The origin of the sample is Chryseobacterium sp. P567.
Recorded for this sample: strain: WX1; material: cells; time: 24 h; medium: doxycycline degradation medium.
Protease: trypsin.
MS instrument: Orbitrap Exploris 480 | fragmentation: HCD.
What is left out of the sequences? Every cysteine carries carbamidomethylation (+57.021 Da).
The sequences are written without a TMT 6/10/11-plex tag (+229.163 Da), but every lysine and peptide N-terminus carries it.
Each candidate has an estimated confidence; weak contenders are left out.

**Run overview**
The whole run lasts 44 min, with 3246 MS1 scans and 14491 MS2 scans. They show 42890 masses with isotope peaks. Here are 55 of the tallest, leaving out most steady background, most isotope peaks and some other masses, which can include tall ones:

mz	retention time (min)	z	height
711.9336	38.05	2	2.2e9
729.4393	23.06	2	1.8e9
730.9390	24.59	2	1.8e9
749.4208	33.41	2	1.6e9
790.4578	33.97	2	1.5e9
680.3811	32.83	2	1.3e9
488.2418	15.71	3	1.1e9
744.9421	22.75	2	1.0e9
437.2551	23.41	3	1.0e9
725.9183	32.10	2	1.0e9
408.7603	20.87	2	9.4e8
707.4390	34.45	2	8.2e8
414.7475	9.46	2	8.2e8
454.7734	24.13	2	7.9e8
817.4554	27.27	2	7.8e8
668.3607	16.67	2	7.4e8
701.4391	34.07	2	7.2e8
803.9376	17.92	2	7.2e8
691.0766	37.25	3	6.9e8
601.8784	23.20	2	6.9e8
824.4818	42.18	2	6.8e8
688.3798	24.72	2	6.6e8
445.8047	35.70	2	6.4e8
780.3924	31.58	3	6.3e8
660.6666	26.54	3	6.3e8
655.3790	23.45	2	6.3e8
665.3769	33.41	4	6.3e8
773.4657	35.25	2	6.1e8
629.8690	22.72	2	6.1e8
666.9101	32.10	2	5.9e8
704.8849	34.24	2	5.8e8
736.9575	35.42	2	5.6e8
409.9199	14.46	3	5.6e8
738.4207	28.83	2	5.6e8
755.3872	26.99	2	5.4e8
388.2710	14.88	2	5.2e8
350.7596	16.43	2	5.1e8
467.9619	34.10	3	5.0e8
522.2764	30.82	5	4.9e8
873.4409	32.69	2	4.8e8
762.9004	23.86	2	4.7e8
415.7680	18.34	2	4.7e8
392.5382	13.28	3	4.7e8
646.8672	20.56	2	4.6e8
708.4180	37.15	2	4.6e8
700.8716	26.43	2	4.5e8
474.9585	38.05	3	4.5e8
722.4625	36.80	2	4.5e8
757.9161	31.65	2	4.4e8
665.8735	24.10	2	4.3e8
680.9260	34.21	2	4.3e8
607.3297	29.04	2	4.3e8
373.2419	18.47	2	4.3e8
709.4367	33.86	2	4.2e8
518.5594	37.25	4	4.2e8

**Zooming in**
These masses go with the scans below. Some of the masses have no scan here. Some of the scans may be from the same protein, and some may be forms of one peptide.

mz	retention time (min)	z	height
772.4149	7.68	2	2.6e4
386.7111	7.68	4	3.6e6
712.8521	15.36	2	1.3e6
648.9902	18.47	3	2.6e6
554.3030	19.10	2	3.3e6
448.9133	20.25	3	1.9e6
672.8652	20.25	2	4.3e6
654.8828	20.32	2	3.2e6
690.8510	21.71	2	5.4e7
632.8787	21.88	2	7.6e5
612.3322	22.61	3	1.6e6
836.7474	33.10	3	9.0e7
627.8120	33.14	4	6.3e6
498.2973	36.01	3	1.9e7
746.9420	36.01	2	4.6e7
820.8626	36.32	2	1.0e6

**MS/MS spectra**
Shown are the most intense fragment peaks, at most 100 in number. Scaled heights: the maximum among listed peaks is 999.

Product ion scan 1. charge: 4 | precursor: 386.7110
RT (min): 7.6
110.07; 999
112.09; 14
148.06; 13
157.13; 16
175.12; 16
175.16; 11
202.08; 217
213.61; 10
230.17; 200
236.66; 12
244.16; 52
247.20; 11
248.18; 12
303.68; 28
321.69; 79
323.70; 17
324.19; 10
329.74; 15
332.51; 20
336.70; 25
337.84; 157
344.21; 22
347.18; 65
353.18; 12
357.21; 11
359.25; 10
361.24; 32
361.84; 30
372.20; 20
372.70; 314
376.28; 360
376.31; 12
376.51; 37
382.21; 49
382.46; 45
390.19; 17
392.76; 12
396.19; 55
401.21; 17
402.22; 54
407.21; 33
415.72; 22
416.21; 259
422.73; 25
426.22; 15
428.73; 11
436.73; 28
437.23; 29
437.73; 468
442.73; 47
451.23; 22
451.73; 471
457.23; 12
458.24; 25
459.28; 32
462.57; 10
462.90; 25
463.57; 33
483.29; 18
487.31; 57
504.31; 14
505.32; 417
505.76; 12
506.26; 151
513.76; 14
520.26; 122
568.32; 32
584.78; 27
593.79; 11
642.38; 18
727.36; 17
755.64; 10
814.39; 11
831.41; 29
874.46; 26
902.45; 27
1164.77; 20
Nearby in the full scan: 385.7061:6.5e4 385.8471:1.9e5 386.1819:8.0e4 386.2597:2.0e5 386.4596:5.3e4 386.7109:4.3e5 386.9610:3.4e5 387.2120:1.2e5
Leading candidate: NREDSAHEK (near certain)
From: Radical SAM protein (EU348_19090, A0A411DS49, Chryseobacterium indologenes)
Explained peaks: 110.07 H immonium, 112.09 R-NH3 immonium, 230.17 whole tag, 244.16 y2-H2O^2, 321.69 y3^2, 344.21 b1, 347.18 b7^3, 357.21 y4^2, 359.25 y1-NH3, 372.70 b4^2, 376.28 y1, 382.21 prec-H2O^4, 382.46 prec-H2O^4+i, 390.19 b8^3, 407.21 b5-H2O^2, 416.21 b5^2, 442.73 b6-H2O^2, 451.73 b6^2, 458.24 y6^2, 483.29 b2-NH3, 487.31 y2-H2O, 505.32 y2, 513.76 y7-H2O^2, 520.26 b7^2, 584.78 b8^2, 642.38 y3, 727.36 b4-NH3, 814.39 b5-NH3, 831.41 b5, 874.46 a6, 902.45 b6

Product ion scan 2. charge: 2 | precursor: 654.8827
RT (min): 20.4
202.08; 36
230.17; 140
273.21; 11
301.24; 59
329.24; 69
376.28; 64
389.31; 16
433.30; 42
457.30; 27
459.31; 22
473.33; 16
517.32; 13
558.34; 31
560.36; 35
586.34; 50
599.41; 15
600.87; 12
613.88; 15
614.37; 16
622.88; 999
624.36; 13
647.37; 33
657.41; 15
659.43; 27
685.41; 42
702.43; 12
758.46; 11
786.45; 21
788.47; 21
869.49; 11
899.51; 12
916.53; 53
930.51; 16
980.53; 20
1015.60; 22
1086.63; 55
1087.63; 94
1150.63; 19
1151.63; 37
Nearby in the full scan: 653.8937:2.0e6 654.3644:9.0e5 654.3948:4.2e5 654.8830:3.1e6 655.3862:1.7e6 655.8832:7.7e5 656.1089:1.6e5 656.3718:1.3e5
Leading candidate: VQEVTM[Oxidation]K (near certain)
From: Uncharacterized protein (EU348_13620, A0A411DP67, Chryseobacterium indologenes)
Explained peaks: 230.17 whole tag, 301.24 a1, 329.24 b1, 376.28 y1, 457.30 b2, 459.31 y2-CH4SO, 558.34 a3, 560.36 y3-CH4SO, 586.34 b3, 622.88 prec-CH4SO^2, 624.36 y3, 657.41 a4, 659.43 y4-CH4SO, 685.41 b4, 758.46 a5, 786.45 b5, 788.47 y5-CH4SO, 869.49 b6-CH4SO, 916.53 y6-CH4SO, 980.53 y6

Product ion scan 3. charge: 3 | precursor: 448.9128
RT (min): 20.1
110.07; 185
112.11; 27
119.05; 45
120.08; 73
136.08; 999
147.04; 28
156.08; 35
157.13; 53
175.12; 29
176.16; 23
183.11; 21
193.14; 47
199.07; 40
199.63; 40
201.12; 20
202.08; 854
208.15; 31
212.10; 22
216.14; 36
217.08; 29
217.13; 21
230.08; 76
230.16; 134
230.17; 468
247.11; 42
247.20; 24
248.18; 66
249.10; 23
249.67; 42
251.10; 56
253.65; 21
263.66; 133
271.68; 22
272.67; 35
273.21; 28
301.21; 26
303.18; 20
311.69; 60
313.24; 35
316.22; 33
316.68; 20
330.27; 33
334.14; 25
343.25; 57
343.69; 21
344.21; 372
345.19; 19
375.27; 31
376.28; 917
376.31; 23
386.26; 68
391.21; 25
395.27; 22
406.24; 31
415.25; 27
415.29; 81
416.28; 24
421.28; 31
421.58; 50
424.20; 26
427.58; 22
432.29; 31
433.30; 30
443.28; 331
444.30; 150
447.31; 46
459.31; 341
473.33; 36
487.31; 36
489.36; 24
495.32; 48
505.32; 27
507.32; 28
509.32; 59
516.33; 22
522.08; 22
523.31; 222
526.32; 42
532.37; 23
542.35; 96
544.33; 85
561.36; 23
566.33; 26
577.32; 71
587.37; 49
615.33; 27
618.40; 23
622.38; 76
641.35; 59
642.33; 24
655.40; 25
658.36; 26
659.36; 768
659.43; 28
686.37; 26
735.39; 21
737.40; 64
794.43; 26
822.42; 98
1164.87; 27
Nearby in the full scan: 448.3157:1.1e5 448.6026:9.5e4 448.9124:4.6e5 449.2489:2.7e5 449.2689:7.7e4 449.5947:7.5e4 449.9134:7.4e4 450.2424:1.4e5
Leading candidate: NVTDYM[Oxidation]K (very likely)
From: SusC/RagA family TonB-linked outer membrane protein (EU348_03050, A0A411DIJ2, Chryseobacterium indologenes)
Explained peaks: 136.08 Y immonium, 183.11 internal VT-H2O, 199.07 internal TD-H2O, 201.12 internal VT, 217.08 internal TD, 230.17 whole tag, 253.65 y2-NH3^2, 311.69 y3-CH4SO^2, 316.22 a1, 343.69 y3^2, 344.21 b1, 376.28 y1, 415.29 a2, 427.58 prec-CH4SO^3, 443.28 b2, 459.31 y2-CH4SO, 516.33 a3, 523.31 y2, 526.32 b3-H2O, 544.33 b3, 622.38 y3-CH4SO, 641.35 b4-H2O, 642.33 b4-NH3, 659.36 b4, 686.37 y3, 737.40 y4-CH4SO, 794.43 a5, 822.42 b5

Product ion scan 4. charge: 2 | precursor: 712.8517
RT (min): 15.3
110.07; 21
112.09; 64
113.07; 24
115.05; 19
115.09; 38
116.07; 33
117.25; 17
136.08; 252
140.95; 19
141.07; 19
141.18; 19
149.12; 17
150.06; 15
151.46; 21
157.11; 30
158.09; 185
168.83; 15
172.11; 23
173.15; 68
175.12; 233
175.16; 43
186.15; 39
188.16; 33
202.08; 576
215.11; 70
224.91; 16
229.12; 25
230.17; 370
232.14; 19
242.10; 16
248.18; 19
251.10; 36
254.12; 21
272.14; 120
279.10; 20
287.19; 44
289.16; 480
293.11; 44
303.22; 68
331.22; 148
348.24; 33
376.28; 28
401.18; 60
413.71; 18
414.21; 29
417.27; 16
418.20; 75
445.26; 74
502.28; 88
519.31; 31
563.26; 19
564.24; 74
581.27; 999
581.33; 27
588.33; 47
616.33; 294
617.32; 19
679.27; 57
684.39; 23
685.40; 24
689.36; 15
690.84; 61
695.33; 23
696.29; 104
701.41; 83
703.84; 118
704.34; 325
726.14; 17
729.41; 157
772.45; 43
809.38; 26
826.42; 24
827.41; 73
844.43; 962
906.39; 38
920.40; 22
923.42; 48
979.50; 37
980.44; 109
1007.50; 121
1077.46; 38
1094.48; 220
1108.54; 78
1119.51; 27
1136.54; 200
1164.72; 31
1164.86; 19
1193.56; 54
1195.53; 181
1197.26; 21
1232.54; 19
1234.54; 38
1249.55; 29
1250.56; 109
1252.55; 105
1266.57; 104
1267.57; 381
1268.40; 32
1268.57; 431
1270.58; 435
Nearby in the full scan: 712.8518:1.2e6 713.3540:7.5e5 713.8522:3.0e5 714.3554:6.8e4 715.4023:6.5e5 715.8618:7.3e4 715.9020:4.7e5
Leading candidate: TNGNIDYEGGR (near certain)
From: SusC/RagA family TonB-linked outer membrane protein (EU348_03050, A0A411DIJ2, Chryseobacterium indologenes)
Explained peaks: 112.09 R-NH3 immonium, 115.05 internal GG, 136.08 Y immonium, 157.11 y1-H2O, 158.09 y1-NH3, 175.12 y1, 215.11 y2-NH3, 229.12 internal ID, 230.17 whole tag, 232.14 y2, 251.10 internal DY-CO, 272.14 y3-NH3, 279.10 internal DY, 289.16 y3, 293.11 internal YE, 303.22 a1, 331.22 b1, 401.18 y4-NH3, 417.27 a2, 418.20 y4, 445.26 b2, 502.28 b3, 563.26 y5-H2O, 564.24 y5-NH3, 581.27 y5, 588.33 a4, 616.33 b4, 679.27 y6-NH3, 696.29 y6, 701.41 a5, 703.84 prec-H2O^2, 704.34 prec-NH3^2, 729.41 b5, 809.38 y7, 826.42 b6-H2O, 827.41 b6-NH3, 844.43 b6, 906.39 y8-NH3, 923.42 y8, 979.50 a7, 980.44 y9, 1007.50 b7, 1077.46 y10-NH3, 1094.48 y10, 1108.54 a8, 1119.51 b8-NH3, 1136.54 b8, 1193.56 b9

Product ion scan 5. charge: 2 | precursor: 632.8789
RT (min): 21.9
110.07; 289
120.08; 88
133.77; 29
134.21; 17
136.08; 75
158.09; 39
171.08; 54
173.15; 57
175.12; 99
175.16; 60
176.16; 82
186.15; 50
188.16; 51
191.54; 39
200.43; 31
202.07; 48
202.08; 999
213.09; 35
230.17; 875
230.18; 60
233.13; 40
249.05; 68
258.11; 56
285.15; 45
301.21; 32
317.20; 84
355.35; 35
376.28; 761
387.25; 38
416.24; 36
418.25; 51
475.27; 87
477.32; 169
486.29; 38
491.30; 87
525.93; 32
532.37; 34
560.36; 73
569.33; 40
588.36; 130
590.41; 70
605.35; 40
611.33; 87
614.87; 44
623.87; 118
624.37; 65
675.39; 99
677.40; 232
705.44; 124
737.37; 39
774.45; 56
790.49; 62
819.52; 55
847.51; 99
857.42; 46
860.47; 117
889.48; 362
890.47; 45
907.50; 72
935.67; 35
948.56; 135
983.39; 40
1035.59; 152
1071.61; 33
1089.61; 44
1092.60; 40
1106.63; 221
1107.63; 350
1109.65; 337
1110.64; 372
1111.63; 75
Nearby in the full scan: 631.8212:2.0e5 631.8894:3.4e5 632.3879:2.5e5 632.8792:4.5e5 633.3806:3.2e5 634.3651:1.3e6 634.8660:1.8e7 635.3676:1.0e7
Leading candidate: STGISVDK (near certain)
From: Radical SAM protein (EU348_19090, A0A411DS49, Chryseobacterium indologenes)
Explained peaks: 230.17 whole tag, 317.20 b1, 376.28 y1, 418.25 b2, 475.27 b3, 491.30 y2, 560.36 a4, 588.36 b4, 623.87 prec-H2O^2, 624.37 prec-NH3^2, 675.39 b5, 677.40 y4, 774.45 b6, 790.49 y5, 847.51 y6, 889.48 b7, 948.56 y7

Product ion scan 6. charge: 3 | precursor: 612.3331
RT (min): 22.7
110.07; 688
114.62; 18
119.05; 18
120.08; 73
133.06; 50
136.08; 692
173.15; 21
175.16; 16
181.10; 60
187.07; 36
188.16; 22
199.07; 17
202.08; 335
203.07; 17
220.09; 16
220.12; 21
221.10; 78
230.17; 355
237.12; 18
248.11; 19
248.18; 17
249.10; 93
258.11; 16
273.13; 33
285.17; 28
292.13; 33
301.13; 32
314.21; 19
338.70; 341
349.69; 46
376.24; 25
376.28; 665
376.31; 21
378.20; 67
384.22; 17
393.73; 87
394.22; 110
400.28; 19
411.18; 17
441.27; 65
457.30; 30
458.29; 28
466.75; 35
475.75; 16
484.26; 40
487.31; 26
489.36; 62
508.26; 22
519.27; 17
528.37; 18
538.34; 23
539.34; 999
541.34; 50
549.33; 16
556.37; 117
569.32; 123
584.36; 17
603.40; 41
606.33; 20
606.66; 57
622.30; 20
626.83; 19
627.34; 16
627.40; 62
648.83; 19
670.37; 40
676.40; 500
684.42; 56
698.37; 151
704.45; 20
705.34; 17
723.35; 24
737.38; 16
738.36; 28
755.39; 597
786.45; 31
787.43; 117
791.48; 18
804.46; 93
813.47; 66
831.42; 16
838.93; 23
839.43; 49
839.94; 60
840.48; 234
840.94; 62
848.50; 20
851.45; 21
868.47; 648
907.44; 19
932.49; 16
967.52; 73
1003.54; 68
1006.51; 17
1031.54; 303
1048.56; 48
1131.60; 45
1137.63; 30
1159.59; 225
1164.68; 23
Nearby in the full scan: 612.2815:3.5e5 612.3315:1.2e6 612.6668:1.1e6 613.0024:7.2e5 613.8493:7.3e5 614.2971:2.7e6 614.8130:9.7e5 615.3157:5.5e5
Leading candidate: PNQEGLYQHYK (near certain)
From: 4-hydroxy-tetrahydrodipicolinate synthase (dapA, A0A1Z3W8C1, Chryseobacterium indologenes)
Explained peaks: 110.07 H immonium, 136.08 Y immonium, 187.07 internal EG, 230.17 whole tag, 258.11 internal QE, 273.13 internal HY-CO, 292.13 internal YQ, 301.13 internal HY, 338.70 y3^2, 376.28 y1, 394.22 y4-NH3^2, 441.27 b2, 475.75 y5-NH3^2, 484.26 y5^2, 539.34 y2, 569.32 b3, 606.33 prec-H2O^3, 606.66 prec-NH3^3, 648.83 b9^2, 670.37 a4, 676.40 y3, 698.37 b4, 737.38 b5-H2O, 738.36 b5-NH3, 755.39 b5, 786.45 y4-H2O, 787.43 y4-NH3, 804.46 y4, 840.48 a6, 851.45 b6-NH3, 868.47 b6, 967.52 y5, 1003.54 a7, 1031.54 b7, 1131.60 a8, 1137.63 y7, 1159.59 b8

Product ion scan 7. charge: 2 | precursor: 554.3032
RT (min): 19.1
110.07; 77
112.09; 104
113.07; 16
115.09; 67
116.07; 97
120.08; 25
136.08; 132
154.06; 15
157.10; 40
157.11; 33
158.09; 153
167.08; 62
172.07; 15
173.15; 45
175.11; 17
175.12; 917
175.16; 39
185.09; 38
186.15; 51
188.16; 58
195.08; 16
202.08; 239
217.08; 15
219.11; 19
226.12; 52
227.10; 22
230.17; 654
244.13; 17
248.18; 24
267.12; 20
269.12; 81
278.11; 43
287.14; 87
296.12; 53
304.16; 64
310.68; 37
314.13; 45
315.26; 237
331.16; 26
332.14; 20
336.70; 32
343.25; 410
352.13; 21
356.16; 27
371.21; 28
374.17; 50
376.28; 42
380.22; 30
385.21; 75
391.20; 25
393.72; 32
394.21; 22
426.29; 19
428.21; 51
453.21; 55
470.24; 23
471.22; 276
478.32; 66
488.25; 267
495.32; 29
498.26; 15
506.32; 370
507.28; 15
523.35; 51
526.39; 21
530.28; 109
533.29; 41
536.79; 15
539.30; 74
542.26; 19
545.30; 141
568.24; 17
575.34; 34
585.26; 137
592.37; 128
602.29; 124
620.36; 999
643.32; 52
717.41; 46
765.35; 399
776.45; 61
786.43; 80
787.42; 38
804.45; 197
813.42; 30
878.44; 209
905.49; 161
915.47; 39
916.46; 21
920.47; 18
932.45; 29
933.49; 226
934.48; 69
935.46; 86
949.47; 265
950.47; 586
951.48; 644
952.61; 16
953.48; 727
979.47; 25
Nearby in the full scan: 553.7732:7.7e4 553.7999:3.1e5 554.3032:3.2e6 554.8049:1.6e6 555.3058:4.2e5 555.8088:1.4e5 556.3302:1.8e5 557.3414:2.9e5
Leading candidate: LYNPSER (near certain)
From: Phosphohistidine phosphatase (EU348_14085, A0A411DPG1, Chryseobacterium indologenes)
Explained peaks: 112.09 R-NH3 immonium, 136.08 Y immonium, 157.10 internal PS-CO, 157.11 y1-H2O, 158.09 y1-NH3, 167.08 internal PS-H2O, 175.12 y1, 185.09 internal PS, 217.08 internal SE, 230.17 whole tag, 278.11 internal YN, 287.14 y2-NH3, 296.12 internal PSE-H2O, 304.16 y2, 314.13 internal PSE, 315.26 a1, 343.25 b1, 374.17 y3-NH3, 391.20 y3, 470.24 y4-H2O, 471.22 y4-NH3, 478.32 a2, 488.25 y4, 506.32 b2, 545.30 prec-H2O^2, 585.26 y5-NH3, 592.37 a3, 602.29 y5, 620.36 b3, 717.41 b4, 765.35 y6, 776.45 a5, 786.43 b5-H2O, 787.42 b5-NH3, 804.45 b5, 905.49 a6, 915.47 b6-H2O, 916.46 b6-NH3, 933.49 b6

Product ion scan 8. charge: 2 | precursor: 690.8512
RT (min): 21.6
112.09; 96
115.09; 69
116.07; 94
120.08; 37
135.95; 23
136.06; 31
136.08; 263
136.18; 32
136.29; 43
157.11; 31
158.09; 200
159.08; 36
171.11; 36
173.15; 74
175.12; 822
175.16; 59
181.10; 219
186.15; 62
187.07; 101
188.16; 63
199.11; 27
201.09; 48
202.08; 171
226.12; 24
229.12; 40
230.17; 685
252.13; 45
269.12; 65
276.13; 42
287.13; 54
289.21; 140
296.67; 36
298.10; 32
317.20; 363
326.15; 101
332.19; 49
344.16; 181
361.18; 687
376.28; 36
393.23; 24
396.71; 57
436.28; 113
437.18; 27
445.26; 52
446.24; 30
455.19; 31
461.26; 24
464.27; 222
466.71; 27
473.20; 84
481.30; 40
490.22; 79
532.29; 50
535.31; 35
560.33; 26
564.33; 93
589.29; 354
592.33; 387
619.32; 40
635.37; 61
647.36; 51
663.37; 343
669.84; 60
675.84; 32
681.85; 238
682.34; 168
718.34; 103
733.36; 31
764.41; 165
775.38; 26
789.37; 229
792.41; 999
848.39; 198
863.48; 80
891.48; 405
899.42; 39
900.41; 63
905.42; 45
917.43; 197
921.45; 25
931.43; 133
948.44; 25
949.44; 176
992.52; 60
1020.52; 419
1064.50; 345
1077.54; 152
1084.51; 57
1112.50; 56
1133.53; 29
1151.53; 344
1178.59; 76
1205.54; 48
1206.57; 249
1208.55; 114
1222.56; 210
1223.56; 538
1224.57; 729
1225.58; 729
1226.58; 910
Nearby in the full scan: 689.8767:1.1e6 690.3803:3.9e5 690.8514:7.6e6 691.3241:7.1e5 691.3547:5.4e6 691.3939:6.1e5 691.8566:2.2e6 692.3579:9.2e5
Leading candidate: SFQAEVEGER (near certain)
From: OsmC family peroxiredoxin (EU348_11915, A0A411DNA5, Chryseobacterium indologenes)
Explained peaks: 112.09 R-NH3 immonium, 120.08 F immonium, 157.11 y1-H2O, 158.09 y1-NH3, 159.08 internal EG-CO, 175.12 y1, 187.07 internal EG, 201.09 internal AE, 229.12 internal EV, 230.17 whole tag, 276.13 internal FQ, 287.13 y2-NH3, 289.21 a1, 317.20 b1, 344.16 y3-NH3, 361.18 y3, 436.28 a2, 464.27 b2, 473.20 y4-NH3, 490.22 y4, 564.33 a3, 589.29 y5, 592.33 b3, 635.37 a4, 663.37 b4, 681.85 prec-H2O^2, 682.34 prec-NH3^2, 718.34 y6, 764.41 a5, 775.38 b5-NH3, 789.37 y7, 792.41 b5, 863.48 a6, 891.48 b6, 899.42 y8-H2O, 900.41 y8-NH3, 917.43 y8, 992.52 a7, 1020.52 b7, 1064.50 y9, 1077.54 b8, 1178.59 a9, 1206.57 b9

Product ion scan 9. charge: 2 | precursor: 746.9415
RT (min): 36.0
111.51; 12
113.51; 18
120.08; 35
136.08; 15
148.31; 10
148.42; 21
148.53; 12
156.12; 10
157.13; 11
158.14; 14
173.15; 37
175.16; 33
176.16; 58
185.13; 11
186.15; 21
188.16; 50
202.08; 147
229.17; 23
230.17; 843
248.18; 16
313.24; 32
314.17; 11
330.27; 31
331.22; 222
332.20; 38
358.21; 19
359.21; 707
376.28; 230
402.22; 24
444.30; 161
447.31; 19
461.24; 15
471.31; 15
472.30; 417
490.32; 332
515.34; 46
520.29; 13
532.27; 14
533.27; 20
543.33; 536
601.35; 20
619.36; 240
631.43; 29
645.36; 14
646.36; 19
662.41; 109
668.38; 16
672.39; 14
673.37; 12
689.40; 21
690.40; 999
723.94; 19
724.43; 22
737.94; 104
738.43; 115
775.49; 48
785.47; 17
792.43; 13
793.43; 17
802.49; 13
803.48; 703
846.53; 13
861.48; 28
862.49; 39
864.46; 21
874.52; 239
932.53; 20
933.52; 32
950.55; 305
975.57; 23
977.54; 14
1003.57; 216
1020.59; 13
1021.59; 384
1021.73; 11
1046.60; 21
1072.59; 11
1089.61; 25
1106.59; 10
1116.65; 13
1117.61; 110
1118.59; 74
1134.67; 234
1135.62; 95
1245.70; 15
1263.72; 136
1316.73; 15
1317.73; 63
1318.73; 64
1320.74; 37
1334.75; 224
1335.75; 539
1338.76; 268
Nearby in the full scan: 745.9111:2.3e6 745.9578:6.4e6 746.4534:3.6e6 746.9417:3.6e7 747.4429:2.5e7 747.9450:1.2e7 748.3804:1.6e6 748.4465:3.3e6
Leading candidate: EIAFLAENK (near certain)
From: Ribosomal RNA small subunit methyltransferase E (EU348_15200, A0A411DQ43, Chryseobacterium indologenes)
Explained peaks: 120.08 F immonium, 157.13 internal IA-CO, 185.13 internal IA, 230.17 whole tag, 314.17 internal LAE, 331.22 a1, 332.20 internal IAF, 359.21 b1, 376.28 y1, 444.30 a2, 461.24 internal FLAE, 472.30 b2, 490.32 y2, 515.34 a3, 543.33 b3, 601.35 y3-H2O, 619.36 y3, 662.41 a4, 672.39 b4-H2O, 673.37 y4-NH3, 690.40 b4, 737.94 prec-H2O^2, 738.43 prec-NH3^2, 775.49 a5, 785.47 b5-H2O, 803.48 b5, 846.53 a6, 874.52 b6, 933.52 y6-NH3, 950.55 y6, 975.57 a7, 1003.57 b7, 1021.59 y7, 1089.61 a8, 1117.61 b8, 1134.67 y8

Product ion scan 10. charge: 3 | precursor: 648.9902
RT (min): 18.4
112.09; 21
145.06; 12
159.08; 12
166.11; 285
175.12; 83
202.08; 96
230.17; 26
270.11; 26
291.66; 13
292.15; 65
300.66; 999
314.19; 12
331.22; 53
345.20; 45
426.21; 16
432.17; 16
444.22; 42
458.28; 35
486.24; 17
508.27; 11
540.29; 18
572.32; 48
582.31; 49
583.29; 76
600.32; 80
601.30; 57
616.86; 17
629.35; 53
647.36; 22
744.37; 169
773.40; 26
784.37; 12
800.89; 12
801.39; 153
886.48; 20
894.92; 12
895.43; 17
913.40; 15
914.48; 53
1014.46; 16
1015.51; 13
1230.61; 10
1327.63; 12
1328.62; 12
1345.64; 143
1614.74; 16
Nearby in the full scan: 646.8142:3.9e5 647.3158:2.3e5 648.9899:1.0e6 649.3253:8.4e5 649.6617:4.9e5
Leading candidate: DLNGN[Deamidated]GITGSADPGDRR (near certain)
From: SusC/RagA family TonB-linked outer membrane protein (EU348_03050, A0A411DIJ2, Chryseobacterium indologenes)
Explained peaks: 112.09 R-NH3 immonium, 145.06 internal GS, 159.08 internal TG, 166.11 y2^2, 175.12 y1, 230.17 whole tag, 270.11 internal DPG, 291.66 y5-H2O^2, 292.15 y5-NH3^2, 300.66 y5^2, 314.19 y2-NH3, 331.22 y2, 345.20 b1, 426.21 internal PGDR, 458.28 b2, 486.24 y4-NH3, 572.32 b3, 582.31 y5-H2O, 583.29 y5-NH3, 600.32 y5, 601.30 y12^2, 629.35 b4, 744.37 b5, 773.40 a6, 784.37 b6-NH3, 800.89 y16^2, 801.39 b6, 886.48 a7, 913.40 y9-NH3, 914.48 b7, 1014.46 y10-NH3, 1230.61 b11, 1327.63 b12-H2O, 1328.62 b12-NH3, 1345.64 b12, 1614.74 b15

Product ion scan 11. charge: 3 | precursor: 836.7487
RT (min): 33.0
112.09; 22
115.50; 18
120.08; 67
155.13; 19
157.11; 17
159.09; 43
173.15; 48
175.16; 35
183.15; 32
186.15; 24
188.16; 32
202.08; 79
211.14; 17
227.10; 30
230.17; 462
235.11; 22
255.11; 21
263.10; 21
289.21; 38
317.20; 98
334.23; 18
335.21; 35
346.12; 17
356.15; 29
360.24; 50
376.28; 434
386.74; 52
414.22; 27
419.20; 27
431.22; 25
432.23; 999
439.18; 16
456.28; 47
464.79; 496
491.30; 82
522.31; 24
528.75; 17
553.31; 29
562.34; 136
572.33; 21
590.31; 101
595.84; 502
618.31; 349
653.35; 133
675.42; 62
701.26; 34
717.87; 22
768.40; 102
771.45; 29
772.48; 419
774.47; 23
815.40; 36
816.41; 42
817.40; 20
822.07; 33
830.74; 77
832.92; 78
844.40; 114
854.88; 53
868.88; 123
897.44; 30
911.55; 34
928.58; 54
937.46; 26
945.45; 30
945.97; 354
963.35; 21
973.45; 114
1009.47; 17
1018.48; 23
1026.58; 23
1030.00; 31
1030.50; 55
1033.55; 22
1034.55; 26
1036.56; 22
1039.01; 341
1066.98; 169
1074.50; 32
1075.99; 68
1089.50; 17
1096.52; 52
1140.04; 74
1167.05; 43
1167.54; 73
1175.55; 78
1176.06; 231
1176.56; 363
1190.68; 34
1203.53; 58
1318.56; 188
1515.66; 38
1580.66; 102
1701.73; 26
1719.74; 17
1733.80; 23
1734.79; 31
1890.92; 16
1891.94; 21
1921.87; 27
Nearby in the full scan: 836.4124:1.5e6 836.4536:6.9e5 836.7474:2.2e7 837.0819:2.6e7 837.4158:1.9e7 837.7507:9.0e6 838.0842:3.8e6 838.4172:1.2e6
Leading candidate: SDWPEETEDFDRPLADK (near certain)
From: Phosphohistidine phosphatase (EU348_14085, A0A411DPG1, Chryseobacterium indologenes)
Explained peaks: 112.09 R-NH3 immonium, 120.08 F immonium, 159.09 W immonium, 183.15 internal PL-CO, 211.14 internal PL, 227.10 internal PE, 230.17 whole tag, 235.11 internal DF-CO, 263.10 internal DF, 289.21 a1, 317.20 b1, 346.12 internal TED, 356.15 internal PEE, 376.28 y1, 386.74 y5^2, 414.22 b2-H2O, 419.20 internal FDR, 432.23 b2, 456.28 y6-NH3^2, 464.79 y6^2, 491.30 y2, 522.31 y7^2, 562.34 y3, 590.31 a3, 595.84 y8^2, 618.31 b3, 653.35 y9^2, 675.42 y4, 701.26 internal PEETED, 717.87 y10^2, 768.40 y11^2, 772.48 y5, 816.41 a5, 830.74 prec-H2O^3, 832.92 y12^2, 844.40 b5, 868.88 b12^2, 897.44 y13^2, 911.55 y6-NH3, 928.58 y6, 937.46 y14-NH3^2, 945.45 a6, 945.97 y14^2, 973.45 b6, 1009.47 b15^2, 1026.58 y7-NH3, 1030.00 y15-H2O^2, 1030.50 y15-NH3^2, 1039.01 y15^2, 1066.98 b16^2, 1074.50 b7, 1096.52 y16^2, 1190.68 y8, 1203.53 b8, 1318.56 b9, 1580.66 b11, 1719.74 b12-NH3, 1890.92 y14, 1891.94 y14+i

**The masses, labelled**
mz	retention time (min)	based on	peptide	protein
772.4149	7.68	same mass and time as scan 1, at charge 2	NREDSAHEK	Radical SAM protein (A0A411DS49)
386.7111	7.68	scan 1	NREDSAHEK	Radical SAM protein (A0A411DS49)
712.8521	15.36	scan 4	TNGNIDYEGGR	SusC/RagA family TonB-linked outer membrane protein (A0A411DIJ2)
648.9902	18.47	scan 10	DLNGN[Deamidated]GITGSADPGDRR	SusC/RagA family TonB-linked outer membrane protein (A0A411DIJ2)
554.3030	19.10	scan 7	LYNPSER	Phosphohistidine phosphatase (A0A411DPG1)
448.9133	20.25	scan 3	NVTDYM[Oxidation]K	SusC/RagA family TonB-linked outer membrane protein (A0A411DIJ2)
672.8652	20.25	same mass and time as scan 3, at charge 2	NVTDYM[Oxidation]K	SusC/RagA family TonB-linked outer membrane protein (A0A411DIJ2)
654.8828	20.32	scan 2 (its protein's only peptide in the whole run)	VQEVTM[Oxidation]K	Uncharacterized protein (A0A411DP67) (rests on one peptide)
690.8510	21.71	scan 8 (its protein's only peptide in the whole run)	SFQAEVEGER	OsmC family peroxiredoxin (A0A411DNA5) (rests on one peptide)
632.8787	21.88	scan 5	STGISVDK	Radical SAM protein (A0A411DS49)
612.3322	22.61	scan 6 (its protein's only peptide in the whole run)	PNQEGLYQHYK	dapA (rests on one peptide)
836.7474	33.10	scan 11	SDWPEETEDFDRPLADK	Phosphohistidine phosphatase (A0A411DPG1)
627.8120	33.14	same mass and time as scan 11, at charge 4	SDWPEETEDFDRPLADK	Phosphohistidine phosphatase (A0A411DPG1)
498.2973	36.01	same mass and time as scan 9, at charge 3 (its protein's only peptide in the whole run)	EIAFLAENK	Ribosomal RNA small subunit methyltransferase E (A0A411DQ43) (rests on one peptide)
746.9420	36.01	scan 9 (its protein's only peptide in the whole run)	EIAFLAENK	Ribosomal RNA small subunit methyltransferase E (A0A411DQ43) (rests on one peptide)
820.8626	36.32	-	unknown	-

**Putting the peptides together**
- Scans 1 and 5: 2 peptides of Radical SAM protein (EU348_19090, A0A411DS49, Chryseobacterium indologenes). These scans cover residues 283-291 and 373-380 of its 467 residues.
- Scans 3, 4 and 10: 3 peptides of SusC/RagA family TonB-linked outer membrane protein (EU348_03050, A0A411DIJ2, Chryseobacterium indologenes). These scans cover residues 322-332, 762-778 and 880-886 of its 949 residues.
- Scans 7 and 11: 2 peptides of Phosphohistidine phosphatase (EU348_14085, A0A411DPG1, Chryseobacterium indologenes). These scans cover residues 12-28 and 79-85 of its 158 residues.